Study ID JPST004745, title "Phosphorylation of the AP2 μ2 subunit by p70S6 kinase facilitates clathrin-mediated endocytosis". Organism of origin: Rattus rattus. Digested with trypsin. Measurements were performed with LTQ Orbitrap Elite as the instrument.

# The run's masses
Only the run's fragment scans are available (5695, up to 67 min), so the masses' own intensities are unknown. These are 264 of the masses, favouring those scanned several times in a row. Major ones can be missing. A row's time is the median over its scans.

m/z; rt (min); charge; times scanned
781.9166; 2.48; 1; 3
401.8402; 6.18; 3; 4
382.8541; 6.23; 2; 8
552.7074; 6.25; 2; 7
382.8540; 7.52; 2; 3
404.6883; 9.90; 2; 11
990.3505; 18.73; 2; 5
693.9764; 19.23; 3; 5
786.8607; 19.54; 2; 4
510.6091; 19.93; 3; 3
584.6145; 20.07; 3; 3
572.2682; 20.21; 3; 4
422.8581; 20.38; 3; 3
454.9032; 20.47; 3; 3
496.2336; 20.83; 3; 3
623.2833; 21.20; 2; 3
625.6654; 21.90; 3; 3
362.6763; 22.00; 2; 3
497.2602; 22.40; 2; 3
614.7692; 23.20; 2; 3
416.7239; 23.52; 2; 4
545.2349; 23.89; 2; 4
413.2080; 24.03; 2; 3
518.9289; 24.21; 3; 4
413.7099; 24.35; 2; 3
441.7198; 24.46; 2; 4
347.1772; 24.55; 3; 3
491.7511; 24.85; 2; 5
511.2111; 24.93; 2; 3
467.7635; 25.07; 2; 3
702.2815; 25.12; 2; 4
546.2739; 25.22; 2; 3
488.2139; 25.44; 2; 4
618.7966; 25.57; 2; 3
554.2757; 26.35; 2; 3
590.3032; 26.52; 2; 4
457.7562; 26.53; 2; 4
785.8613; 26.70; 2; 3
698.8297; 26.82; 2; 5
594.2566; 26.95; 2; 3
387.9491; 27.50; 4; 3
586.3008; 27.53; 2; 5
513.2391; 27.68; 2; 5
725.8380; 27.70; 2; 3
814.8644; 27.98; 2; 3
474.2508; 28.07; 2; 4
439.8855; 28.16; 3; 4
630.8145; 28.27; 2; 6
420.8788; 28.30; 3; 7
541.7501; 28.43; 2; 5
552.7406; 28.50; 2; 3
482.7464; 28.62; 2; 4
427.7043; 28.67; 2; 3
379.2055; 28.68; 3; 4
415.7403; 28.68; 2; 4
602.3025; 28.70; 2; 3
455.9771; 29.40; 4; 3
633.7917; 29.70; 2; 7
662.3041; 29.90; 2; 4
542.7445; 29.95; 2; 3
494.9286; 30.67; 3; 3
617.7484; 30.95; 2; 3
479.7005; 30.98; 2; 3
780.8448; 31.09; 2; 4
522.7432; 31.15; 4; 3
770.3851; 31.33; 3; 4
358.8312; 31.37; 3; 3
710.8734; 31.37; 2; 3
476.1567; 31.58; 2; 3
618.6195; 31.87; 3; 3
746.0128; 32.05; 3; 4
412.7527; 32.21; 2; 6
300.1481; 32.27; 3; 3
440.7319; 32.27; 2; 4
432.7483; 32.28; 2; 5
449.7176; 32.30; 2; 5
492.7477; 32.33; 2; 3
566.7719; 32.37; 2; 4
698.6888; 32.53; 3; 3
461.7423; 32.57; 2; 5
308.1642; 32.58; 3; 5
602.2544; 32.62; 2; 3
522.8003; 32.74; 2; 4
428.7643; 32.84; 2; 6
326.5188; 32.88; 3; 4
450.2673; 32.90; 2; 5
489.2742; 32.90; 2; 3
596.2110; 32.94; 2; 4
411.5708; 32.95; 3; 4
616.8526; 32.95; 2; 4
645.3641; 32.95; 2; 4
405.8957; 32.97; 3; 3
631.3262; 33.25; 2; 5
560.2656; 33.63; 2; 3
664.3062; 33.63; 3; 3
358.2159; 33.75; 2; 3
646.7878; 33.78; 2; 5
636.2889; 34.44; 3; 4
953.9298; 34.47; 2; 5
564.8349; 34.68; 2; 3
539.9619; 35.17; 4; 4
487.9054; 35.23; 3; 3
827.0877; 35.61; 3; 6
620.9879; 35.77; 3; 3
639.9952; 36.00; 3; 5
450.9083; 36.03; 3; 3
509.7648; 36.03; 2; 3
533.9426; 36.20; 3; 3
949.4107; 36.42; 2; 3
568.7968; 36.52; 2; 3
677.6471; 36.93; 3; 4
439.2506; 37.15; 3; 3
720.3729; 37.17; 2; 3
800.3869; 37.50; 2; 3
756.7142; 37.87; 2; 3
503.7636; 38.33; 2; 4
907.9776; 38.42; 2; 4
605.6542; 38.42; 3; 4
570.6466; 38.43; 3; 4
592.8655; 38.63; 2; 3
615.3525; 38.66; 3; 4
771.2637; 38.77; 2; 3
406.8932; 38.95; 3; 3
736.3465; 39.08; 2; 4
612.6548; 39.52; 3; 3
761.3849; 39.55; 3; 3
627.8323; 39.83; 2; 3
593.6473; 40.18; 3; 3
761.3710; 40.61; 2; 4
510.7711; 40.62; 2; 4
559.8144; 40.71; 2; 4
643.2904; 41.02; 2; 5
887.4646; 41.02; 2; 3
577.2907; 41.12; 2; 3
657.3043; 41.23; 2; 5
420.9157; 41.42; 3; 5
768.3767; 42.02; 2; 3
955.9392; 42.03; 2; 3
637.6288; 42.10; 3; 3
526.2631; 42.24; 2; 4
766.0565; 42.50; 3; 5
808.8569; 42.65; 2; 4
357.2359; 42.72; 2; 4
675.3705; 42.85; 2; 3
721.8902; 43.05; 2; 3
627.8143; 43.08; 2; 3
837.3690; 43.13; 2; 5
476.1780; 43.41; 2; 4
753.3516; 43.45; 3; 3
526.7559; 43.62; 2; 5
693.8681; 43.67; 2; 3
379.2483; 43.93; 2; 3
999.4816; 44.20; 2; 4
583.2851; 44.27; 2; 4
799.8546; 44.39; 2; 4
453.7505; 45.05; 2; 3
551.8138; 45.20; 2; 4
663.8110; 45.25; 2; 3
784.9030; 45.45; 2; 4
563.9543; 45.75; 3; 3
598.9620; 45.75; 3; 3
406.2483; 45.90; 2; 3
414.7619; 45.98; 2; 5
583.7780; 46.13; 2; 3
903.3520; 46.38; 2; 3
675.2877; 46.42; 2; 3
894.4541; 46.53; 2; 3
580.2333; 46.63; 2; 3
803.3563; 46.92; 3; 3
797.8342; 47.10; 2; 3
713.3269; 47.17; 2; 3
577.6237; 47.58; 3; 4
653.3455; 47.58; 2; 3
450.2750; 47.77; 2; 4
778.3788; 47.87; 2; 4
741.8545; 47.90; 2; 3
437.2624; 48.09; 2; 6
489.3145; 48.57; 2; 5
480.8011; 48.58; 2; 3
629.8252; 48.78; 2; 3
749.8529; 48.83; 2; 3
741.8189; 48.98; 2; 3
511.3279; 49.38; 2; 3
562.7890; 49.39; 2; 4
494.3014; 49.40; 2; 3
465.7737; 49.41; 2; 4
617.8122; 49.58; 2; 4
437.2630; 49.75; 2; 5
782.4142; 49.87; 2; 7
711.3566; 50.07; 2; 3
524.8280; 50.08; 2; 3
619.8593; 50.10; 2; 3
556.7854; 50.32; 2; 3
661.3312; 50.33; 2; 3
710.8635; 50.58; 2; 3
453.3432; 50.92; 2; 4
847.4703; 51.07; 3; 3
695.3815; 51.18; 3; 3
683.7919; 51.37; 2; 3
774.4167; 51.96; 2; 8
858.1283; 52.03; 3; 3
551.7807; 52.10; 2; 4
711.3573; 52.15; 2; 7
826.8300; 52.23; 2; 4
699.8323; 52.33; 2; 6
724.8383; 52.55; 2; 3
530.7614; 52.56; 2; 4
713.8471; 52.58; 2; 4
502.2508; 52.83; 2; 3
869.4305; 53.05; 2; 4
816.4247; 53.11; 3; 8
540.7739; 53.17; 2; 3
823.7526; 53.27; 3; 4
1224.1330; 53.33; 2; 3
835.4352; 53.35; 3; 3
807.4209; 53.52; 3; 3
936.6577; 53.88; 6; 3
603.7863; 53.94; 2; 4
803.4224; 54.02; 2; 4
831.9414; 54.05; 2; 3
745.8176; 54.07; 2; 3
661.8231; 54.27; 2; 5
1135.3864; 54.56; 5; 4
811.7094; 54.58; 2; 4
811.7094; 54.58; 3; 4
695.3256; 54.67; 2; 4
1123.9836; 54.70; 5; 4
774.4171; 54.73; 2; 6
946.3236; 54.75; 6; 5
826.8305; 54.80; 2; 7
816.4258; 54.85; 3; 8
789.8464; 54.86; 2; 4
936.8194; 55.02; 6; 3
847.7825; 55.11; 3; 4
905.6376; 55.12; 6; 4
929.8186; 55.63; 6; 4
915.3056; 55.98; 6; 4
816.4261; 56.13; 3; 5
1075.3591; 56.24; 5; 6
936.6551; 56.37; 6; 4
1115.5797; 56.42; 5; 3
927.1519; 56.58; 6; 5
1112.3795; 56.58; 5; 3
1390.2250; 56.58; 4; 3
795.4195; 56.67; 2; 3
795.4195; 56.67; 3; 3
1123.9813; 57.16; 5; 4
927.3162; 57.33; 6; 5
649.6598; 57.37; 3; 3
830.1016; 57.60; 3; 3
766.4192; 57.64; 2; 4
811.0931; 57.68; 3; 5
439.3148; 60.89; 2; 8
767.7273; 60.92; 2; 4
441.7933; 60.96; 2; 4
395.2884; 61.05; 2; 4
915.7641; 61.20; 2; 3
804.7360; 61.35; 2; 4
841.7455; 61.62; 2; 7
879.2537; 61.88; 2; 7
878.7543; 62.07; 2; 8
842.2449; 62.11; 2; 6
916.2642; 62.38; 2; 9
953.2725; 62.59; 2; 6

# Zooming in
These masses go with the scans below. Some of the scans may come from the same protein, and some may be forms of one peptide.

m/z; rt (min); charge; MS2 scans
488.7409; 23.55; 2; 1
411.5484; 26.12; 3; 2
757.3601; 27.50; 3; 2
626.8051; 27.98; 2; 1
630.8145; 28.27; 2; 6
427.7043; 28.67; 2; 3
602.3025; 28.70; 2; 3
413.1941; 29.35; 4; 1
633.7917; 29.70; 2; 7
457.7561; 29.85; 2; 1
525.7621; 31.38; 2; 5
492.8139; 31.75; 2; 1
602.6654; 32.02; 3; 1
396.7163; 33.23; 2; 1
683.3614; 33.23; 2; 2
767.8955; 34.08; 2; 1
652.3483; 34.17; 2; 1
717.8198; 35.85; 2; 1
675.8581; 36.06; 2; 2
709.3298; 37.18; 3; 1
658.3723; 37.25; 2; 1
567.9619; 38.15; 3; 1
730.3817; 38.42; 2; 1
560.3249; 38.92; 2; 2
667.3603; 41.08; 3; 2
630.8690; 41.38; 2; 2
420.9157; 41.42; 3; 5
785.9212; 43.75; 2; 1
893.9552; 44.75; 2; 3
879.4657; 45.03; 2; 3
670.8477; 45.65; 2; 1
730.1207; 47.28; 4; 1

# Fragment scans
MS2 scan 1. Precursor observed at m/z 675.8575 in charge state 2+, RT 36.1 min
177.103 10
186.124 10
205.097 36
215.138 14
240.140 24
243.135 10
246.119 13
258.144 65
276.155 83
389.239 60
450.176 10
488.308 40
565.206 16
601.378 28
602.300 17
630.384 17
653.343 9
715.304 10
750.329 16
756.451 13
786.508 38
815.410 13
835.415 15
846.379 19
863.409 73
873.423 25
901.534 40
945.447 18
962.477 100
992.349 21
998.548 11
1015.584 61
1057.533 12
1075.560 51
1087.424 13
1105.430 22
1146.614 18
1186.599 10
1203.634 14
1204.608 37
Fragment matches: {"y2 +EK": 276.16, "y3 +I": 389.24, "y4 +V": 488.31, "y6 +K(+57.02)I": 786.51, "y7 +D": 901.53, "y8 +N": 1015.58, "y9 +M": 1146.61, "y10 +G": 1203.63, "b2 +FG": 205.10, "b4 +MN": 450.18, "b5 +D": 565.21, "b6 +K(+57.02)": 750.33, "b7 +I": 863.41, "b8 +V": 962.48, "b9 +I": 1075.56, "b10 +E": 1204.61, "y2-H2O": 258.14, "y8-NH3": 998.55, "b7-NH3": 846.38, "b8-NH3": 945.45, "b10-H2O": 1186.60, "a2": 177.10, "a7": 835.42, "internal IE-CO": 215.14, "internal IE": 243.14}
Assignment: FGMNDK(+57.02)IVIEK
Chance of being right: 90%
Also possible: -
Source protein: AP-2 complex subunit mu (Ap2m1, P84092, Rattus norvegicus)

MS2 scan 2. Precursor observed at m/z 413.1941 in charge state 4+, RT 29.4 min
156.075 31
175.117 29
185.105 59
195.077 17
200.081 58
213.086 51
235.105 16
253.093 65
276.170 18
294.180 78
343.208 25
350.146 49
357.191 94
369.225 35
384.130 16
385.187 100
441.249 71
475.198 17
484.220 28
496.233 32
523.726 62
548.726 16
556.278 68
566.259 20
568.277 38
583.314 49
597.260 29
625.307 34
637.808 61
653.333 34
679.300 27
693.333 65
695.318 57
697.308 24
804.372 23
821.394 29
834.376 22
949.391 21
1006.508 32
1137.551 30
Fragment matches: {"y2 +FK": 294.18, "y3 +F": 441.25, "y4 +D": 556.28, "y5 +H": 693.33, "y6 +Q": 821.39, "y7 +K(+57.02)": 1006.51, "y8 +M": 1137.55, "y9²⁺ +H": 637.81, "y10²⁺ +D": 695.32, "y11³⁺ +P": 496.23, "y2-H2O": 276.17, "y6-NH3": 804.37, "internal PDH": 350.15, "internal DHM": 384.13}
Assignment: YPDHMK(+57.02)QHDFFK
Chance of being right: 65%
Also possible: YPDH(+57.02)MKQHDFFK [10%]
Source protein: Green fluorescent protein (GFP, P42212, Aequorea victoria), if the peptide is right

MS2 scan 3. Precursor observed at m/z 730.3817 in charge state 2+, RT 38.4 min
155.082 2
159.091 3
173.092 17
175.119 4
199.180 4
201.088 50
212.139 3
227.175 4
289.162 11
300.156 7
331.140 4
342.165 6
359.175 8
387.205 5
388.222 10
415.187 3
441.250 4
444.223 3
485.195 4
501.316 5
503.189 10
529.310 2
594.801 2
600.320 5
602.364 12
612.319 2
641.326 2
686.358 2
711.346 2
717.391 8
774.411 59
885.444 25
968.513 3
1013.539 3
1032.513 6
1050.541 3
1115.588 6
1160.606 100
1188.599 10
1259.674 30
Fragment matches: {"y1 +R": 175.12, "y2 +N": 289.16, "y4 +LV": 501.32, "y5 +T": 602.36, "y6 +D": 717.39, "y7 +G": 774.41, "y8 +E(-18.01)": 885.44, "y9 +F": 1032.51, "y10 +K": 1160.61, "y11 +V": 1259.67, "b2 +AE": 201.09, "b3 +V": 300.16, "b6 +KFE(-18.01)": 686.36, "a2": 173.09, "internal KFE(-18.01)": 387.21, "internal KFE(-18.01)G": 444.22}
Assignment: AEVKFE(-18.01)GDTLVNR
Chance of being right: 90%
Also possible: -
Source protein: Green fluorescent protein (GFP, P42212, Aequorea victoria)

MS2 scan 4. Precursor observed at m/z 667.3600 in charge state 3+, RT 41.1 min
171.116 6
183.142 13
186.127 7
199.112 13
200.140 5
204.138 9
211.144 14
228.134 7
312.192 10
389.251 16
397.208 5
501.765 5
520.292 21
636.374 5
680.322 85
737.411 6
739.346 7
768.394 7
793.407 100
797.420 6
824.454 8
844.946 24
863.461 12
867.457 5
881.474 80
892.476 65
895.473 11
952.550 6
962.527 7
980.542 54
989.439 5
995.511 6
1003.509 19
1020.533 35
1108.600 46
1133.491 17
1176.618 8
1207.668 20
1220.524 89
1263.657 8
Fragment matches: {"y3 +K(+57.02)GK": 389.25, "y4 +M": 520.29, "y5 +C(+57.02)": 680.32, "y6 +I": 793.41, "y6²⁺": 397.21, "y7 +V": 892.48, "y8 +Q": 1020.53, "y10 +GV": 1176.62, "y11 +S": 1263.66, "y15²⁺": 844.95, "y16²⁺ +T": 895.47, "b2 +IP": 211.14, "b3 +T": 312.19, "b6 +PLN": 636.37, "b8 +TS": 824.45, "b9 +G": 881.47, "b10 +V": 980.54, "b11 +Q": 1108.60, "b12 +V": 1207.67, "y8-NH3": 1003.51, "b9-H2O": 863.46, "b10-H2O": 962.53, "a10": 952.55, "internal LN-CO": 200.14, "internal LN": 228.13}
Assignment: IPTPLNTSGVQVIC(+57.02)MK(+57.02)GK
Chance of being right: 65%
Also possible: IPTPLNTSGVQVIC(+57.02)MKGK(+57.02) [5%]
Source protein: AP-2 complex subunit mu (Ap2m1, P84092, Rattus norvegicus), if the peptide is right

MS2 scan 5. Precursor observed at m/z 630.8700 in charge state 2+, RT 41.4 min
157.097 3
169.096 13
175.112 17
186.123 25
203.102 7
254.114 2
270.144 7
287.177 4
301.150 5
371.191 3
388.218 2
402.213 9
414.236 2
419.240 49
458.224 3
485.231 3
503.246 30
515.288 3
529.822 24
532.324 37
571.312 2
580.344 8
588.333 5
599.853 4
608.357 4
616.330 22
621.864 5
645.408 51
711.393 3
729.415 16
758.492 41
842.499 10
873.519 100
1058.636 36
Fragment matches: {"y3 +PFR": 419.24, "y4 +L": 532.32, "y5 +I": 645.41, "y6 +I": 758.49, "y7 +D": 873.52, "y8 +K(+57.02)": 1058.64, "y8²⁺": 529.82, "y9²⁺ +T": 580.34, "b2 +TT": 203.10, "b3 +K(+57.02)": 388.22, "b4 +D": 503.25, "b5 +I": 616.33, "b6 +I": 729.42, "b7 +L": 842.50, "y3-NH3": 402.21, "b3-NH3": 371.19, "b4-H2O": 485.23, "a5": 588.33, "parent-H2O²⁺": 621.86, "internal K(+57.02)D": 301.15, "internal K(+57.02)DI": 414.24}
Assignment: TTK(+57.02)DIILPFR
Chance of being right: 90%
Also possible: -
Source protein: AP-2 complex subunit mu (Ap2m1, P84092, Rattus norvegicus)

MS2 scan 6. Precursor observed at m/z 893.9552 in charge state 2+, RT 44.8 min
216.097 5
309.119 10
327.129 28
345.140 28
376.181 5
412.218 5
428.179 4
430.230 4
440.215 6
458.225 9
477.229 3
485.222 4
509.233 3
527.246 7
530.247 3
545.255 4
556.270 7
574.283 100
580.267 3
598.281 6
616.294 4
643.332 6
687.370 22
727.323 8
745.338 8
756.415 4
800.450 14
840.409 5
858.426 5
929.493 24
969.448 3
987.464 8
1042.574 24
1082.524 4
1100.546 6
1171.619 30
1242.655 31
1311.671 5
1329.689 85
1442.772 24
Fragment matches: {"y3 +NDK": 376.18, "y4 +T": 477.23, "y5 +P": 574.28, "y6 +L": 687.37, "y7 +L": 800.45, "y8 +E": 929.49, "y9 +I": 1042.57, "y10 +E": 1171.62, "y11 +A": 1242.66, "y12 +S": 1329.69, "y13 +I": 1442.77, "b3 +ESQ": 345.14, "b4 +I": 458.23, "b5 +S": 545.26, "b6 +A": 616.29, "b7 +E": 745.34, "b8 +I": 858.43, "b9 +E": 987.46, "b10 +L": 1100.55, "y5-H2O": 556.27, "y12-H2O": 1311.67, "b3-H2O": 327.13, "b4-H2O": 440.22, "b5-H2O": 527.25, "b6-H2O": 598.28, "b7-H2O": 727.32, "b8-H2O": 840.41, "b9-H2O": 969.45, "a4": 430.23, "internal SQ": 216.10, "internal PTND": 428.18}
Assignment: ESQISAEIELLPTNDK
Chance of being right: 99%
Also possible: -
Source protein: AP-2 complex subunit mu (Ap2m1, P84092, Rattus norvegicus)

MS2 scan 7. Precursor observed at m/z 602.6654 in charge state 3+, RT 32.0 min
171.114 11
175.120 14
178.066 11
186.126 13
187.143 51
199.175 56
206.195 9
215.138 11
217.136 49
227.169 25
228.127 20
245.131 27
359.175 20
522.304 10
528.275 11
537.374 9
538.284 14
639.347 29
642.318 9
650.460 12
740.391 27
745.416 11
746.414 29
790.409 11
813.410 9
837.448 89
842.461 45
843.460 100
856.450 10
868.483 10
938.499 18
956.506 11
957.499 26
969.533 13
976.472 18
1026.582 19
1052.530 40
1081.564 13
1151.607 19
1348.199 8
Fragment matches: {"y1 +R": 175.12, "y5": 639.35, "y6 +T": 740.39, "y7 +P": 837.45, "y8 +T": 938.50, "y9 +N": 1052.53, "y10 +V": 1151.61, "y13²⁺ +NEK(+57.02)": 790.41, "b7": 868.48, "b8 +T": 969.53, "internal NEK(+57.02)V": 528.28}
Assignment: ILNEK(+57.02)VNTPTTTVYR
Chance of being right: 45%
Also possible: (+57.02)-ILNEKVNTPTTTVYR [20%]; ILNE(+57.02)KVNTPTTTVYR [10%]
Source protein: Threonine--tRNA ligase 1, cytoplasmic (Tars1, Q5XHY5, Rattus norvegicus), if the peptide is right

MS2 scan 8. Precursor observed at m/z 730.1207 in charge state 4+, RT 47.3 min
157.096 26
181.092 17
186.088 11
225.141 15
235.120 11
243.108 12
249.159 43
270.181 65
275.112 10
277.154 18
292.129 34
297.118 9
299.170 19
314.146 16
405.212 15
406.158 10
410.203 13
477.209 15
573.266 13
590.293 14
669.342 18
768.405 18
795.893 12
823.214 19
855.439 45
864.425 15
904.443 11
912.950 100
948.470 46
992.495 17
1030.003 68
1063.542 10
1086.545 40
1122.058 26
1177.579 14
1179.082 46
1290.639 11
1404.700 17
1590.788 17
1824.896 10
Fragment matches: none
Assignment: none found

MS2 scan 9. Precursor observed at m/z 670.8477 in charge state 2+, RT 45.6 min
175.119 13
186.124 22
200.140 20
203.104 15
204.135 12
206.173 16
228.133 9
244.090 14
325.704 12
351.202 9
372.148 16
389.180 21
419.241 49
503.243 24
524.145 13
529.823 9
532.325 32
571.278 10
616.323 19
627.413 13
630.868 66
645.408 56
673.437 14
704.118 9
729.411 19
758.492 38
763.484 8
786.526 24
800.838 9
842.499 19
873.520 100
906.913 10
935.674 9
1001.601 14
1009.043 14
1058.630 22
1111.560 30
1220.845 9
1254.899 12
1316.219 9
Fragment matches: none
Assignment: not identified

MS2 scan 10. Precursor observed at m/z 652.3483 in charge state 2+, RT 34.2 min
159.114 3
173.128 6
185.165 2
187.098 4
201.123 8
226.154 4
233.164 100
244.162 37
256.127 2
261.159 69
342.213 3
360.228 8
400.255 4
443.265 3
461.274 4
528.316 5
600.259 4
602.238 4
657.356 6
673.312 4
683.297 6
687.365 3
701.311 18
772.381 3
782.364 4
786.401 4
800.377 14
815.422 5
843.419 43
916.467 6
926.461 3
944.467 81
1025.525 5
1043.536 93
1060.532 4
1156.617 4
Fragment matches: {"y2 +PK": 244.16, "y4 +GV": 400.26, "y5 +Q": 528.32, "y6 +E": 657.36, "y7 +E": 786.40, "y8 +G": 843.42, "y9 +T": 944.47, "y10 +V": 1043.54, "y11 +I": 1156.62, "b2 +FI": 261.16, "b3 +V": 360.23, "b4 +T": 461.27, "b10": 1060.53, "y2-H2O": 226.15, "y9-H2O": 926.46, "y10-H2O": 1025.53, "b3-H2O": 342.21, "b4-H2O": 443.27, "a2": 233.16, "internal VT-CO": 173.13, "internal VT": 201.12}
Assignment: FIVTGEEQGVPK
Chance of being right: 99%
Also possible: -
Source protein: Methylmalonyl-CoA mutase, mitochondrial (Mmut, D3ZKG1, Rattus norvegicus)

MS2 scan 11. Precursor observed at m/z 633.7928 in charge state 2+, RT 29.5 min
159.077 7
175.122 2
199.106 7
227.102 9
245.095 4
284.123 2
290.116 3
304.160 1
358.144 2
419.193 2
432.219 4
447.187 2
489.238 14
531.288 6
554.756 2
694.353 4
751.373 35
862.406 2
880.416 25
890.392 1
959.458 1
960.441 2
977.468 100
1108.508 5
Fragment matches: {"y2 +ER": 304.16, "y3 +Q": 432.22, "y4 +V": 531.29, "y5 +Y": 694.35, "y6 +G": 751.37, "y7 +E": 880.42, "y8 +P": 977.47, "y8²⁺": 489.24, "y9 +M": 1108.51, "y9²⁺": 554.76, "b2 +SA": 159.08, "b3 +M": 290.12, "y7-H2O": 862.41, "y8-H2O": 959.46, "y8-NH3": 960.44, "internal PE-CO": 199.11, "internal PE": 227.10, "internal PEG": 284.12, "internal MPE": 358.14, "internal PEGY": 447.19}
Assignment: SAMPEGYVQER
Chance of being right: 99%
Also possible: -
Source protein: Green fluorescent protein (GFP, P42212, Aequorea victoria)

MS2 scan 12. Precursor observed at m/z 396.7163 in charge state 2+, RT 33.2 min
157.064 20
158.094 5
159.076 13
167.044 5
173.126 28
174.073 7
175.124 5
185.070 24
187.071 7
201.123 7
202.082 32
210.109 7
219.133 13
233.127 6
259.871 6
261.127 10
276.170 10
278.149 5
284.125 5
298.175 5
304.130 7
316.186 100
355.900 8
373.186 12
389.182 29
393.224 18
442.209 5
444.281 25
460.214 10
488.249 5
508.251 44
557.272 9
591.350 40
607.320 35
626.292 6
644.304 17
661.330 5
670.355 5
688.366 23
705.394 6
Fragment matches: {"y2 +SL": 219.13, "y3 +P": 316.19, "y4 +K": 444.28, "y5 +F": 591.35, "y6 +N": 705.39, "b2 +SN": 202.08, "b6": 661.33, "y2-H2O": 201.12, "y3-H2O": 298.18, "y6-NH3": 688.37, "b4-NH3": 460.21, "b5-NH3": 557.27, "b6-NH3": 644.30, "internal FK": 276.17}
Assignment: SNFKPSL
Chance of being right: 99%
Also possible: -
Source protein: AP-2 complex subunit mu (Ap2m1, P84092, Rattus norvegicus)

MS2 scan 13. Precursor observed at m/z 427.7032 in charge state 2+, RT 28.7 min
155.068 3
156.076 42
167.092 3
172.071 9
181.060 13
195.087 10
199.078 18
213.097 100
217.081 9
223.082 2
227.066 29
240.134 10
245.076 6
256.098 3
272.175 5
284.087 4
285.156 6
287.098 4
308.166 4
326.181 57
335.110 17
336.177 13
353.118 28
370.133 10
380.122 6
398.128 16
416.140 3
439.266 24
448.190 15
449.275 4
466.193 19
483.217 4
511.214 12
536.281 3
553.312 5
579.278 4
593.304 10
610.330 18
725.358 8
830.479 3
Fragment matches: {"y1 +H": 156.08, "y2 +G": 213.10, "y3 +L": 326.18, "y4 +I": 439.27, "y5 +N": 553.31, "y6 +G": 610.33, "y7 +D": 725.36, "b2 +ED": 245.08, "b4 +GN": 416.14, "y2-H2O": 195.09, "y5-NH3": 536.28, "y6-NH3": 593.30, "b2-H2O": 227.07, "b3-H2O": 284.09, "b4-H2O": 398.13, "b5-H2O": 511.21, "a2": 217.08, "internal GN": 172.07, "internal GNI": 285.16, "internal DGN": 287.10}
Assignment: EDGNILGH
Chance of being right: 99%
Also possible: -
Source protein: Green fluorescent protein (GFP, P42212, Aequorea victoria)

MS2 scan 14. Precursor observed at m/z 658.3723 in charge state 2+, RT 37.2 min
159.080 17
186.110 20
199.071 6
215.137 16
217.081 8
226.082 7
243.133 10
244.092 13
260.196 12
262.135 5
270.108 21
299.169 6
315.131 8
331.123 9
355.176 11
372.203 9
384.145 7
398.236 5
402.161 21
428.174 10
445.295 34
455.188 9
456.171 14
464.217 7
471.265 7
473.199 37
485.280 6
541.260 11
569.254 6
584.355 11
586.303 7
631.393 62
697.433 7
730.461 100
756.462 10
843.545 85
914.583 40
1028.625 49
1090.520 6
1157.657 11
Fragment matches: {"y2 +IK": 260.20, "y4 +WK(+57.02)": 631.39, "y5 +V": 730.46, "y6 +I": 843.55, "y7 +A": 914.58, "y8 +N": 1028.63, "y9 +E": 1157.66, "b4": 402.16, "b5 +A": 473.20, "b3-H2O": 270.11, "b5-H2O": 455.19, "b5-NH3": 456.17, "b6-NH3": 569.25, "internal SE-H2O": 199.07, "internal SE": 217.08, "internal EN-H2O": 226.08, "internal EN": 244.09, "internal NAI": 299.17, "internal ENA": 315.13, "internal SEN": 331.12, "internal WK(+57.02)": 372.20, "internal IVWK(+57.02)": 584.36}
Assignment: ASENAIVWK(+57.02)IK
Chance of being right: 75%
Also possible: -
Source protein: AP-2 complex subunit mu (Ap2m1, P84092, Rattus norvegicus), if the peptide is right

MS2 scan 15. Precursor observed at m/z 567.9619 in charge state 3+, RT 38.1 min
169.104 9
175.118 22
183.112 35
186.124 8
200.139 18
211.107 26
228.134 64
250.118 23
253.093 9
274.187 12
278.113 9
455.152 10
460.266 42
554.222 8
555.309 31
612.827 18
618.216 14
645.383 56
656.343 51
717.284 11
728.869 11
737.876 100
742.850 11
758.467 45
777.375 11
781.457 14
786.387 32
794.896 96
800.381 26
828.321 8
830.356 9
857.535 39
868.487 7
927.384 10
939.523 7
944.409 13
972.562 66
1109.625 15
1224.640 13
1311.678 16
Fragment matches: {"y1 +R": 175.12, "y2 +V": 274.19, "y3 +W": 460.27, "y4 +K(+57.02)": 645.38, "y5 +I": 758.47, "y6 +V": 857.54, "y7 +D": 972.56, "y8 +H": 1109.63, "y8²⁺": 555.31, "y9 +D": 1224.64, "y9²⁺": 612.83, "y10 +S": 1311.68, "y10²⁺": 656.34, "y11²⁺ +Y": 737.88, "y12²⁺ +N": 794.90, "b2 +LN": 228.13, "b8": 944.41, "y11-H2O²⁺": 728.87, "y12-NH3²⁺": 786.39, "b2-NH3": 211.11, "b7-NH3": 828.32, "b8-NH3": 927.38, "a2": 200.14, "internal NY-CO": 250.12, "internal DH": 253.09, "internal NY": 278.11, "internal SDHD": 455.15}
Assignment: LNYSDHDVIK(+57.02)WVR
Chance of being right: 90%
Also possible: -
Source protein: AP-2 complex subunit mu (Ap2m1, P84092, Rattus norvegicus)

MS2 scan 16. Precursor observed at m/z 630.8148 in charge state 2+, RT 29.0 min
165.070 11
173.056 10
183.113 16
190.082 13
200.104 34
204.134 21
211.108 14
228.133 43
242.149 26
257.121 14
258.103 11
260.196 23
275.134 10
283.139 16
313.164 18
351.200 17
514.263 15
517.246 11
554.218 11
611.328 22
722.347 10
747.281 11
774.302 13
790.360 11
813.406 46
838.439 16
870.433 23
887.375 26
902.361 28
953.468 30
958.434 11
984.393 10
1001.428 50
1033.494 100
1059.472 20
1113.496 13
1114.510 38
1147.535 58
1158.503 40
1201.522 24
Fragment matches: {"y2 +IK": 260.20, "y7": 870.43, "y8 +Y": 1033.49, "y8²⁺": 517.25, "y9 +N": 1147.54, "b2 +LN": 228.13, "b7": 902.36, "b8 +V": 1001.43, "b9 +I": 1114.51, "b2-NH3": 211.11, "b8-NH3": 984.39}
Assignment: LNYSDH(+57.02)DVIK
Chance of being right: 50%
Also possible: LNYSD(+57.02)HDVIK [10%]; LNYSDHD(+57.02)VIK [10%]
Source protein: AP-2 complex subunit mu (Ap2m1, P84092, Rattus norvegicus), if the peptide is right

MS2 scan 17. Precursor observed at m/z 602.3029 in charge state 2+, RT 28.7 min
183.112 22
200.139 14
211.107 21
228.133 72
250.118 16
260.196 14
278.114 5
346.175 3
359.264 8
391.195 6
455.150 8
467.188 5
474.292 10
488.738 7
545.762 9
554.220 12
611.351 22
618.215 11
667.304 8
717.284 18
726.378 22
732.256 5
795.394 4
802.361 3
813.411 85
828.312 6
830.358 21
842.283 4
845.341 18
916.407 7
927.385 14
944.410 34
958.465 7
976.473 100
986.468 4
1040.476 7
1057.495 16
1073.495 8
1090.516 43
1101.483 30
Relative to scan 15, this peptide measures about 498.27 Da lighter. Recurring here: scan 15's b2 and b8. Shifted by that mass: that scan's y5 to 260.20 (y2 here), y6 to 359.26 (y3 here), y7 to 474.29 (y4 here), y8 to 611.35 (y5 here), y9 to 726.38 (y6 here).
Fragment matches: {"y2 +IK": 260.20, "y3 +V": 359.26, "y4 +D": 474.29, "y5 +H": 611.35, "y6 +D": 726.38, "y7 +S": 813.41, "y8 +Y": 976.47, "y8²⁺": 488.74, "y9 +N": 1090.52, "y9²⁺": 545.76, "b2 +LN": 228.13, "b3 +Y": 391.20, "b7": 845.34, "b8 +V": 944.41, "b9 +I": 1057.50, "y7-H2O": 795.39, "y8-H2O": 958.47, "y9-NH3": 1073.50, "b2-NH3": 211.11, "b7-NH3": 828.31, "b8-NH3": 927.39, "b9-NH3": 1040.48, "a2": 200.14, "internal NY-CO": 250.12, "internal NY": 278.11, "internal SDHD": 455.15, "internal DHDV": 467.19}
Assignment: LNYSDHDVIK
Chance of being right: 99%
Also possible: -
Source protein: AP-2 complex subunit mu (Ap2m1, P84092, Rattus norvegicus)

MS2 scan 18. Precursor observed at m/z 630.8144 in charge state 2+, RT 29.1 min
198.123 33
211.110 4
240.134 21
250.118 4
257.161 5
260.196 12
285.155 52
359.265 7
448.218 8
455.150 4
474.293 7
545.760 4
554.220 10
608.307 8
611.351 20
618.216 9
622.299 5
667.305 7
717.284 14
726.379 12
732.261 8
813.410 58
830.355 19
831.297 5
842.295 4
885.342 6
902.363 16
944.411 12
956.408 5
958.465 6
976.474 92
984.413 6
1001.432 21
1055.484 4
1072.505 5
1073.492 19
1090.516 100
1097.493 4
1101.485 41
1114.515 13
Against scan 17, the neutral mass is about 57.02 Da heavier. Shared peaks include scan 17's y3, y4, y5, y6, y7, y8, y9 and y9²⁺. Moved by the same mass: that scan's b2 to 285.16, b3 to 448.22, b7 to 902.36, b8 to 1001.43, b9 to 1114.52.
Fragment matches: {"y2 +IK": 260.20, "y3 +V": 359.27, "y4 +D": 474.29, "y5 +H": 611.35, "y6 +D": 726.38, "y7 +S": 813.41, "y8 +Y": 976.47, "y9 +N": 1090.52, "y9²⁺": 545.76, "b2 +(+57.02)-LN": 285.16, "b3 +Y": 448.22, "b7": 902.36, "b8 +V": 1001.43, "b9 +I": 1114.52, "y8-H2O": 958.47, "y9-H2O": 1072.51, "y9-NH3": 1073.49, "b7-NH3": 885.34, "b8-NH3": 984.41, "b9-NH3": 1097.49, "a2": 257.16, "parent-NH3²⁺": 622.30, "internal SDHD": 455.15}
Assignment: (+57.02)-LNYSDHDVIK
Chance of being right: 70%
Also possible: -
Source protein: AP-2 complex subunit mu (Ap2m1, P84092, Rattus norvegicus), if the peptide is right

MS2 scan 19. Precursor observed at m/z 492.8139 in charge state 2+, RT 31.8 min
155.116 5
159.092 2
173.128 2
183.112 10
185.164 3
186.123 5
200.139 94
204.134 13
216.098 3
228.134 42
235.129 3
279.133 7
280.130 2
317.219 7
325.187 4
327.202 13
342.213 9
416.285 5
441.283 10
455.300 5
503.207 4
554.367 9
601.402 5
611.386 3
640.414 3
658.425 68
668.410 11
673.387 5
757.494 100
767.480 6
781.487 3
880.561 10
Fragment matches: {"y2 +GK": 204.13, "y3 +I": 317.22, "y4 +V": 416.29, "y5 +K(+57.02)": 601.40, "y6 +G": 658.43, "y7 +V": 757.49, "b2 +NL": 228.13, "b3 +V": 327.20, "b6 +GK(+57.02)V": 668.41, "b7 +I": 781.49, "y2-H2O": 186.12, "a2": 200.14, "a6": 640.41, "internal VGK(+57.02)": 342.21, "internal VGK(+57.02)V": 441.28, "internal LVGK(+57.02)": 455.30}
Assignment: NLVGK(+57.02)VIGK
Chance of being right: 90%
Also possible: -
Source protein: FMR1 autosomal homolog 2 (Fxr2, A0A8J8YNR6, Rattus norvegicus) (or a close relative)

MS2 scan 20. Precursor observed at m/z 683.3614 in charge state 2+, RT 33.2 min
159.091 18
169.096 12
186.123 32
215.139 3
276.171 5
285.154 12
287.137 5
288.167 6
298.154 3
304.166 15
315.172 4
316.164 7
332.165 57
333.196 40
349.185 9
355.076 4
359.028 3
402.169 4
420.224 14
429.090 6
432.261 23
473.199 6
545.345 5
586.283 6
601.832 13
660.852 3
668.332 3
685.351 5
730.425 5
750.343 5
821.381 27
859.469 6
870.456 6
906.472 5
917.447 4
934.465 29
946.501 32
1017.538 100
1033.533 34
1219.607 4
Fragment matches: {"y2 +WK": 333.20, "y3 +V": 432.26, "y4 +I": 545.35, "y6 +NA": 730.43, "y7 +E": 859.47, "y8 +S": 946.50, "y9 +A": 1017.54, "y10²⁺ +K(+57.02)": 601.83, "b2 +YK(+57.02)": 349.19, "b3 +A": 420.22, "b6 +SEN": 750.34, "b7 +A": 821.38, "b8 +I": 934.47, "b9 +V": 1033.53, "b10 +W": 1219.61, "y2-NH3": 316.16, "b8-NH3": 917.45, "a8": 906.47, "immonium W": 159.09}
Assignment: YK(+57.02)ASENAIVWK
Chance of being right: 70%
Also possible: -
Source protein: AP-2 complex subunit mu (Ap2m1, P84092, Rattus norvegicus), if the peptide is right

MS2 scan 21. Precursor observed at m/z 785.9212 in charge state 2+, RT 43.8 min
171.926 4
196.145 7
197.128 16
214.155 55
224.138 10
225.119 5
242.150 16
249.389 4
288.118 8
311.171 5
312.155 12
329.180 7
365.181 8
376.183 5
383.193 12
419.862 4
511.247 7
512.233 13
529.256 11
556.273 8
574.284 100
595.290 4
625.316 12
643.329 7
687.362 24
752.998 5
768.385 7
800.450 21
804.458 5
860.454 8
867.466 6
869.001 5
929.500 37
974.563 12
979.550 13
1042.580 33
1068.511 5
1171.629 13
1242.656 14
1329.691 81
Relative to scan 6, this peptide measures about 216.07 Da lighter. Recurring here: that scan's y5, y6, y7, y8, y9, y10, y11 and y12. Shifted by that mass: that scan's b4 to 242.15 (b2 here), b5 to 329.18 (b3 here), b7 to 529.26 (b5 here).
Fragment matches: {"y3 +NDK": 376.18, "y5 +PT": 574.28, "y6 +L": 687.36, "y7 +L": 800.45, "y8 +E": 929.50, "y9 +I": 1042.58, "y10 +E": 1171.63, "y11 +A": 1242.66, "y12 +S": 1329.69, "b2 +QI": 242.15, "b3 +S": 329.18, "b5 +AE": 529.26, "y5-H2O": 556.27, "b2-H2O": 224.14, "b3-H2O": 311.17, "b3-NH3": 312.16, "b4-NH3": 383.19, "b5-H2O": 511.25, "b5-NH3": 512.23, "b6-NH3": 625.32, "b9-H2O": 979.55, "a2": 214.16, "internal SAE": 288.12}
Assignment: QISAEIELLPTNDK
Chance of being right: 99%
Also possible: -
Source protein: AP-2 complex subunit mu (Ap2m1, P84092, Rattus norvegicus)

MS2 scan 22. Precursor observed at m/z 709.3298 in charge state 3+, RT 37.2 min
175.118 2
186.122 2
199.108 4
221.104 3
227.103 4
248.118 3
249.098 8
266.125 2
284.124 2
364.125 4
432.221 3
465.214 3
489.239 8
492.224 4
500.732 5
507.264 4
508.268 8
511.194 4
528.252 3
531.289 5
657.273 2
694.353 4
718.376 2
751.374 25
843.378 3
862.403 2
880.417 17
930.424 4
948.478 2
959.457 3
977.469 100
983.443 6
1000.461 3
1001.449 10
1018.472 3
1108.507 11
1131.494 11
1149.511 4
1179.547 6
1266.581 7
Against scan 11, this peptide measures about 859.40 Da heavier. The peaks in common include scan 11's y3, y4, y5, y6, y7, y8, y8²⁺ and y9. Shifted by that mass: that scan's b2 to 1018.47 (b8 here), b3 to 1149.51 (b9 here).
Fragment matches: {"y1 +R": 175.12, "y3 +QE": 432.22, "y4 +V": 531.29, "y5 +Y": 694.35, "y6 +G": 751.37, "y7 +E": 880.42, "y8 +P": 977.47, "y8²⁺": 489.24, "y9 +M": 1108.51, "y10 +A": 1179.55, "y11 +S": 1266.58, "b2 +QH": 266.13, "b8": 1018.47, "b9 +M": 1149.51, "y7-H2O": 862.40, "y8-H2O": 959.46, "b2-H2O": 248.12, "b2-NH3": 249.10, "b3-NH3": 364.13, "b4-NH3": 511.19, "b5-H2O": 657.27, "b6-NH3": 843.38, "b7-H2O²⁺": 465.21, "b8-H2O": 1000.46, "b8-NH3": 1001.45, "b8-H2O²⁺": 500.73, "internal PE-CO": 199.11, "internal PE": 227.10, "internal PEG": 284.12}
Assignment: QHDFFK(+57.02)SAMPEGYVQER
Chance of being right: 75%
Also possible: -
Source protein: Green fluorescent protein (GFP, P42212, Aequorea victoria), if the peptide is right

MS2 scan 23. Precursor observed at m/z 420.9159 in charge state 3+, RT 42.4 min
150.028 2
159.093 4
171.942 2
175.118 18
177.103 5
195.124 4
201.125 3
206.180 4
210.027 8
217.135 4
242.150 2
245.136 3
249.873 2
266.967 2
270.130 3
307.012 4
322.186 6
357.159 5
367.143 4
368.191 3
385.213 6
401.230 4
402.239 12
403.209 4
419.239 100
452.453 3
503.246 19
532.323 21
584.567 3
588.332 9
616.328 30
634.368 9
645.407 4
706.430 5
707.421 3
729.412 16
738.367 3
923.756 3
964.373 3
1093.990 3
Fragment matches: {"y1 +R": 175.12, "y2 +F": 322.19, "y3 +P": 419.24, "y4 +L": 532.32, "y5 +I": 645.41, "b4": 503.25, "b5 +I": 616.33, "b6 +I": 729.41, "y3-H2O": 401.23, "a5": 588.33}
Assignment: (+57.02)-TTKDIILPFR
Chance of being right: 30%
Also possible: TTK(+57.02)DIILPFR [30%]; TTKD(+57.02)IILPFR [10%]
Source protein: AP-2 complex subunit mu (Ap2m1, P84092, Rattus norvegicus), if the peptide is right

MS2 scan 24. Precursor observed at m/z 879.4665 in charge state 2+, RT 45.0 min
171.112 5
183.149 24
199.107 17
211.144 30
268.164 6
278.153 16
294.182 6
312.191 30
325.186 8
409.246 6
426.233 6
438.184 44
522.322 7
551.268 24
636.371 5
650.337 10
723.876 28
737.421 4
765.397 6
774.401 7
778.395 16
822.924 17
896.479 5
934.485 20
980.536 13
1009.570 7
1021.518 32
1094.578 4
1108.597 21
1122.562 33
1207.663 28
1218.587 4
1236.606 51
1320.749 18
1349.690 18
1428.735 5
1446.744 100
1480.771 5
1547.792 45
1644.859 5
Fragment matches: {"y2 +MK": 278.15, "y3 +C(+57.02)": 438.18, "y4 +I": 551.27, "y5 +V": 650.34, "y6 +Q": 778.40, "y8 +GV": 934.49, "y9 +S": 1021.52, "y10 +T": 1122.56, "y11 +N": 1236.61, "y12 +L": 1349.69, "y13 +P": 1446.74, "y13²⁺": 723.88, "y14 +T": 1547.79, "y14²⁺": 774.40, "y15 +P": 1644.86, "y15²⁺": 822.92, "b2 +IP": 211.14, "b3 +T": 312.19, "b4 +P": 409.25, "b6 +LN": 636.37, "b7 +T": 737.42, "b10 +SGV": 980.54, "b11 +Q": 1108.60, "b12 +V": 1207.66, "b13 +I": 1320.75, "b14 +C(+57.02)": 1480.77, "y11-H2O": 1218.59, "y13-H2O": 1428.74, "y14-H2O²⁺": 765.40, "b3-H2O": 294.18, "a2": 183.15, "internal PT-CO": 171.11, "internal PT": 199.11, "internal PLN": 325.19, "internal TPLN": 426.23}
Assignment: IPTPLNTSGVQVIC(+57.02)MK
Chance of being right: 99%
Also possible: -
Source protein: AP-2 complex subunit mu (Ap2m1, P84092, Rattus norvegicus)

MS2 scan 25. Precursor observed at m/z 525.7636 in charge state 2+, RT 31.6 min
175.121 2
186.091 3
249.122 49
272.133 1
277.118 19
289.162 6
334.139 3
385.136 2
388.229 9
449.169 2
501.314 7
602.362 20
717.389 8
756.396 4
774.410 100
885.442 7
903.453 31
Compared with scan 3, the neutral mass is about 409.24 Da lighter. Recurring here: scan 3's y1, y2, y4, y5, y6 and y7. Moved by the same mass: that scan's b6 to 277.12 (b2 here).
Fragment matches: {"y1 +R": 175.12, "y2 +N": 289.16, "y3 +V": 388.23, "y4 +L": 501.31, "y5 +T": 602.36, "y6 +D": 717.39, "y7 +G": 774.41, "y8 +E": 903.45, "b2 +FE": 277.12, "b3 +G": 334.14, "b4 +D": 449.17, "y2-NH3": 272.13, "y7-H2O": 756.40, "y8-H2O": 885.44, "a2": 249.12}
Assignment: FEGDTLVNR
Chance of being right: 99%
Also possible: -
Source protein: Green fluorescent protein (GFP, P42212, Aequorea victoria)

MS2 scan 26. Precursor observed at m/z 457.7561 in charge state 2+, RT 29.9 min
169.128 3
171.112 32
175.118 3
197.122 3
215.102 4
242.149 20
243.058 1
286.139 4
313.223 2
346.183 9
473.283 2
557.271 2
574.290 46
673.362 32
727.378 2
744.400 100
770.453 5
Fragment matches: {"y1 +R": 175.12, "y6": 574.29, "y7 +V": 673.36, "y8 +A": 744.40, "b2 +VA": 171.11, "b3 +A": 242.15, "y6-NH3": 557.27, "y8-NH3": 727.38}
Assignment: VAAVPASGSR
Chance of being right: 85%
Also possible: -
Source protein: calcium/calmodulin-dependent protein kinase (Camk2b, G3V9G3, Rattus norvegicus)

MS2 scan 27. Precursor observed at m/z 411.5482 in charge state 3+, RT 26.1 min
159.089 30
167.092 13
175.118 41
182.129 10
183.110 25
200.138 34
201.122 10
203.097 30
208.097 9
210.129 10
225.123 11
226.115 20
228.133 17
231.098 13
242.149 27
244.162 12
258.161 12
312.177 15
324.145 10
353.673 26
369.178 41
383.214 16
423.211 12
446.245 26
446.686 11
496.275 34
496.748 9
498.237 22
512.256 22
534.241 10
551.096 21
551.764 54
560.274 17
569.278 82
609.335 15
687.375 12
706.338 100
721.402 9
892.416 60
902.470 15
Fragment matches: {"y1 +R": 175.12, "y2 +H": 312.18, "y3 +E(+57.02)": 498.24, "y4 +A": 569.28, "y5 +H": 706.34, "y5²⁺": 353.67, "y6 +W": 892.42, "y8²⁺ +QV": 560.27, "b2 +IQ": 242.15, "y8-NH3²⁺": 551.76, "b2-NH3": 225.12, "internal QV-CO": 200.14, "internal QV": 228.13, "internal WH": 324.15, "internal VWH": 423.21, "immonium W": 159.09}
Assignment: IQVWHAE(+57.02)HR
Chance of being right: 55%
Also possible: IQVWH(+57.02)AEHR [15%]
Source protein: Ezrin (Ezr, P31977, Rattus norvegicus), if the peptide is right

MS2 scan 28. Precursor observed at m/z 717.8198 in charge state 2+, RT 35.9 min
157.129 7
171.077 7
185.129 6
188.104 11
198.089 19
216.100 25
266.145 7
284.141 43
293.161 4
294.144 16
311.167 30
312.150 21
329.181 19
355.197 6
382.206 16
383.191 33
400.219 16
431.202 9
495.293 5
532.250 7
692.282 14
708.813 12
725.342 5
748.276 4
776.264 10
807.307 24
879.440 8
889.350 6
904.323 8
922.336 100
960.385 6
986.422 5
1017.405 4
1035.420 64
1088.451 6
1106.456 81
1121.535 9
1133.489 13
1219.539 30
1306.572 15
Fragment matches: {"y3 +FHQ": 431.20, "y4 +T": 532.25, "y5 +C(+57.02)": 692.28, "y6 +D": 807.31, "y7 +D": 922.34, "y8 +I": 1035.42, "y9 +A": 1106.46, "y10 +I": 1219.54, "y11 +S": 1306.57, "b2 +QS": 216.10, "b3 +I": 329.18, "b4 +A": 400.22, "y7-H2O": 904.32, "y8-H2O": 1017.41, "y9-H2O": 1088.45, "b2-H2O": 198.09, "b3-H2O": 311.17, "b4-H2O": 382.21, "b4-NH3": 383.19, "b5-H2O": 495.29, "b7-H2O": 725.34, "b9-H2O": 986.42, "b10-H2O": 1133.49, "a2": 188.10, "parent-H2O²⁺": 708.81, "internal IA": 185.13}
Assignment: QSIAIDDC(+57.02)TFHQ
Chance of being right: 99%
Also possible: -
Source protein: AP-2 complex subunit mu (Ap2m1, P84092, Rattus norvegicus)

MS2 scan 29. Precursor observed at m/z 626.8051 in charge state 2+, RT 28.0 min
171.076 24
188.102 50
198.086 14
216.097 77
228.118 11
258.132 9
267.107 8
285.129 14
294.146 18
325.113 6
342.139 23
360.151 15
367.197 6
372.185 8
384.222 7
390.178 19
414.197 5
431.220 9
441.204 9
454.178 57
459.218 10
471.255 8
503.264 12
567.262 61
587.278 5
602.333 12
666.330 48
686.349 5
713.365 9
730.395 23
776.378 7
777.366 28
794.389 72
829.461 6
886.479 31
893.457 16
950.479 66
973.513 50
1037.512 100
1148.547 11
Fragment matches: {"y2 +M(+15.99)K": 294.15, "y3 +C(+57.02)": 454.18, "y4 +I": 567.26, "y5 +V": 666.33, "y6 +Q": 794.39, "y7 +V": 893.46, "y8 +G": 950.48, "y9 +S": 1037.51, "b2 +NT": 216.10, "b4 +SG": 360.15, "b5 +V": 459.22, "b6 +Q": 587.28, "b7 +V": 686.35, "y3-CH4SO": 390.18, "y4-CH4SO": 503.26, "y5-CH4SO": 602.33, "y6-CH4SO": 730.40, "y6-NH3": 777.37, "y7-CH4SO": 829.46, "y8-CH4SO": 886.48, "y9-CH4SO": 973.51, "b2-H2O": 198.09, "b4-H2O": 342.14, "b5-H2O": 441.20, "a2": 188.10, "internal SGVQ": 372.19, "internal GVQV": 384.22}
Assignment: NTSGVQVIC(+57.02)M(+15.99)K
Chance of being right: 99%
Also possible: -
Source protein: AP-2 complex subunit mu (Ap2m1, P84092, Rattus norvegicus)

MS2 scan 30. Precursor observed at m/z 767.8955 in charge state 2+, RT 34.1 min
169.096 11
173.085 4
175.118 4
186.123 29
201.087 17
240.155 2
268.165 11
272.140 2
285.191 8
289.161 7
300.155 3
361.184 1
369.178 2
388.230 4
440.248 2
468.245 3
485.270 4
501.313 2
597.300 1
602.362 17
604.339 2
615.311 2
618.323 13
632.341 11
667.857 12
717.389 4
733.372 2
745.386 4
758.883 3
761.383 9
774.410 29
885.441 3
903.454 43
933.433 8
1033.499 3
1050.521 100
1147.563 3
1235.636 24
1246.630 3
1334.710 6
Relative to scan 3, the neutral mass is about 75.03 Da heavier. Recurring here: scan 3's b2, b3, y1, y2, y4, y5, y6 and y7. Moved by the same mass: scan 3's b6 to 761.38, y10 to 1235.64, y11 to 1334.71.
Fragment matches: {"y1 +R": 175.12, "y2 +N": 289.16, "y3 +V": 388.23, "y4 +L": 501.31, "y5 +T": 602.36, "y6 +D": 717.39, "y7 +G": 774.41, "y8 +E": 903.45, "y9 +F": 1050.52, "y10 +K(+57.02)": 1235.64, "y10²⁺": 618.32, "y11 +V": 1334.71, "y11²⁺": 667.86, "b2 +AE": 201.09, "b3 +V": 300.16, "b4 +K(+57.02)": 485.27, "b5 +F": 632.34, "b6 +E": 761.38, "b8 +GD": 933.43, "b10 +TL": 1147.56, "b11 +V": 1246.63, "y8-H2O": 885.44, "y9-NH3": 1033.50, "b4-NH3": 468.25, "b5-NH3": 615.31, "internal VK(+57.02)": 285.19}
Assignment: AEVK(+57.02)FEGDTLVNR
Chance of being right: 90%
Also possible: -
Source protein: Green fluorescent protein (GFP, P42212, Aequorea victoria)

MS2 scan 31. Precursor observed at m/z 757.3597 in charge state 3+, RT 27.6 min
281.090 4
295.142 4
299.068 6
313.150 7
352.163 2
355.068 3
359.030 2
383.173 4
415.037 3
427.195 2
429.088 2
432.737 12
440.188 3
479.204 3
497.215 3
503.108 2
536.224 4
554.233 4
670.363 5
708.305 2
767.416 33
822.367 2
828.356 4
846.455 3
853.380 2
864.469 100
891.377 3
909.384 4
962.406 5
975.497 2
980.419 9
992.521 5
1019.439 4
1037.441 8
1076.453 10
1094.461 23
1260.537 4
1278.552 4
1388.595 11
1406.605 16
Fragment matches: {"y8": 670.36, "y9 +P": 767.42, "y10 +P": 864.47, "y10²⁺": 432.74, "y11 +Q": 992.52, "b7": 440.19, "b8 +G": 497.22, "b11 +PGG": 708.31, "b15": 980.42, "b16 +G": 1037.44, "b17 +G": 1094.46, "b19 +PS": 1278.55, "b20 +Q": 1406.61, "y11-NH3": 975.50, "b8-H2O": 479.20, "b15-H2O": 962.41, "b16-H2O": 1019.44, "b17-H2O": 1076.45, "b19-H2O": 1260.54, "b20-H2O": 1388.60, "internal PSQ-H2O": 295.14, "internal PSQ": 313.15}
Assignment: GGGPGGGGPGGGGASGGPSQPPGGGGPGIR
Chance of being right: 85%
Also possible: -
Source protein: Far upstream element-binding protein 2 (Khsrp, Q99PF5, Rattus norvegicus)

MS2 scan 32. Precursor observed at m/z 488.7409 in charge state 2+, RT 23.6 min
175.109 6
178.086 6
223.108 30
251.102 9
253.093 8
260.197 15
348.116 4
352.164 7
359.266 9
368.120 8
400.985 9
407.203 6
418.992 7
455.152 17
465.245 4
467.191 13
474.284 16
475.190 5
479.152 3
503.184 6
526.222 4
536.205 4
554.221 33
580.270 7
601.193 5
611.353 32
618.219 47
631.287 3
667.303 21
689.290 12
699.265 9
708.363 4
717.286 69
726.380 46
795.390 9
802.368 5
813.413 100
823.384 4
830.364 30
Relative to scan 17, the neutral mass is about 227.12 Da lighter. Shared peaks include that scan's y2, y3, y4, y5, y6 and y7. Shifted by that mass: that scan's b7 to 618.22 (b5 here), b8 to 717.29 (b6 here), b9 to 830.36 (b7 here).
Fragment matches: {"y2 +IK": 260.20, "y3 +V": 359.27, "y4 +D": 474.28, "y5 +H": 611.35, "y6 +D": 726.38, "y7 +S": 813.41, "y7²⁺": 407.20, "b2 +YS": 251.10, "b4 +DH": 503.18, "b5 +D": 618.22, "b6 +V": 717.29, "b7 +I": 830.36, "y6-H2O": 708.36, "y7-H2O": 795.39, "b3-H2O": 348.12, "b6-H2O": 699.27, "a2": 223.11, "a6": 689.29, "internal DH": 253.09, "internal HDV": 352.16, "internal DHD": 368.12, "internal SDHD": 455.15, "internal HDVI": 465.25, "internal DHDV": 467.19}
Assignment: YSDHDVIK
Chance of being right: 99%
Also possible: -
Source protein: AP-2 complex subunit mu (Ap2m1, P84092, Rattus norvegicus)

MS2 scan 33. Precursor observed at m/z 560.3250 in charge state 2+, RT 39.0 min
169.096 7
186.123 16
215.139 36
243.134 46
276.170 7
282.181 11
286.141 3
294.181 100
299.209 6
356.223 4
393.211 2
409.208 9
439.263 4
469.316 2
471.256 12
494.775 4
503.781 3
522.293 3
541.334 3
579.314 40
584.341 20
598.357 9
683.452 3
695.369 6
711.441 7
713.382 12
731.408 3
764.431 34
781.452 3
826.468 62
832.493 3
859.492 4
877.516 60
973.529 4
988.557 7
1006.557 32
Fragment matches: {"y2 +FK": 294.18, "y3 +D": 409.21, "y4 +I": 522.29, "y5 +G": 579.31, "y6 +K(+57.02)": 764.43, "y7 +L": 877.52, "y7²⁺": 439.26, "y8 +E": 1006.56, "y8²⁺": 503.78, "b2 +IE": 243.13, "b4 +LK(+57.02)": 541.33, "b5 +G": 598.36, "b6 +I": 711.44, "b7 +D": 826.47, "b8 +F": 973.53, "y2-H2O": 276.17, "y8-H2O": 988.56, "y8-H2O²⁺": 494.78, "a2": 215.14, "internal GID": 286.14, "internal LK(+57.02)": 299.21, "internal LK(+57.02)GI": 469.32, "internal K(+57.02)GID": 471.26}
Assignment: IELK(+57.02)GIDFK
Chance of being right: 90%
Also possible: -
Source protein: Green fluorescent protein (GFP, P42212, Aequorea victoria)

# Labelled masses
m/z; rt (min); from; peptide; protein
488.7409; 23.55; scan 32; YSDHDVIK; Ap2m1
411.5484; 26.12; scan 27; IQVWHAE(+57.02)HR (uncertain); Ezr, if the peptide is right
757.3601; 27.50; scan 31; GGGPGGGGPGGGGASGGPSQPPGGGGPGIR; Khsrp
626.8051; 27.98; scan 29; NTSGVQVIC(+57.02)M(+15.99)K; Ap2m1
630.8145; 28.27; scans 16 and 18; (+57.02)-LNYSDHDVIK (uncertain); Ap2m1, if the peptide is right
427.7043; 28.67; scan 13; EDGNILGH; GFP
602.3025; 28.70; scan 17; LNYSDHDVIK; Ap2m1
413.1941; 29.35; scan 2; YPDHMK(+57.02)QHDFFK (uncertain); GFP, if the peptide is right
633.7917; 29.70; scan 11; SAMPEGYVQER; GFP
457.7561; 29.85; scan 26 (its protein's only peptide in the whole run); VAAVPASGSR; Camk2b (rests on one peptide)
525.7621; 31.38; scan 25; FEGDTLVNR; GFP
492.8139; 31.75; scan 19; NLVGK(+57.02)VIGK; Fxr2 (or a close relative)
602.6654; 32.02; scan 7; ILNEK(+57.02)VNTPTTTVYR (only a guess); Tars1, if the peptide is right
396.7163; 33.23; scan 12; SNFKPSL; Ap2m1
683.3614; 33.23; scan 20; YK(+57.02)ASENAIVWK (uncertain); Ap2m1, if the peptide is right
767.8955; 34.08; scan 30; AEVK(+57.02)FEGDTLVNR; GFP
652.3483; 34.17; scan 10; FIVTGEEQGVPK; Mmut
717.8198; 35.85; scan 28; QSIAIDDC(+57.02)TFHQ; Ap2m1
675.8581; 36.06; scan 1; FGMNDK(+57.02)IVIEK; Ap2m1
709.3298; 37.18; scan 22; QHDFFK(+57.02)SAMPEGYVQER (uncertain); GFP, if the peptide is right
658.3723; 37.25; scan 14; ASENAIVWK(+57.02)IK (uncertain); Ap2m1, if the peptide is right
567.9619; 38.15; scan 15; LNYSDHDVIK(+57.02)WVR; Ap2m1
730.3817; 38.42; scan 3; AEVKFE(-18.01)GDTLVNR; GFP
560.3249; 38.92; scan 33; IELK(+57.02)GIDFK; GFP
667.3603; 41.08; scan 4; IPTPLNTSGVQVIC(+57.02)MK(+57.02)GK (uncertain); Ap2m1, if the peptide is right
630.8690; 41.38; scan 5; TTK(+57.02)DIILPFR; Ap2m1
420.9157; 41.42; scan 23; (+57.02)-TTKDIILPFR (only a guess); Ap2m1, if the peptide is right
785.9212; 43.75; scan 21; QISAEIELLPTNDK; Ap2m1
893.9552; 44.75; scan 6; ESQISAEIELLPTNDK; Ap2m1
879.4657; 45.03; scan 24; IPTPLNTSGVQVIC(+57.02)MK; Ap2m1
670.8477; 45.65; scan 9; unknown; -
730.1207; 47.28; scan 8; unknown; -

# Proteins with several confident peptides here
- Scans 1, 5, 6, 12, 15, 17, 21, 24, 28, 29 and 32: 11 peptides of AP-2 complex subunit mu (Ap2m1, P84092, Rattus norvegicus). These scans cover residues 214-224, 239-250, 279-288, 309-315, 324-339, 363-378 and 411-423 of its 435 residues. Scans 4, 14, 16, 18, 20 and 23 may belong here too.
- Scans 3, 11, 13, 25, 30 and 33: 5 peptides of Green fluorescent protein (GFP, P42212, Aequorea victoria). These scans cover residues 86-96 and 110-139 of its 238 residues. Scans 2 and 22 may belong here too.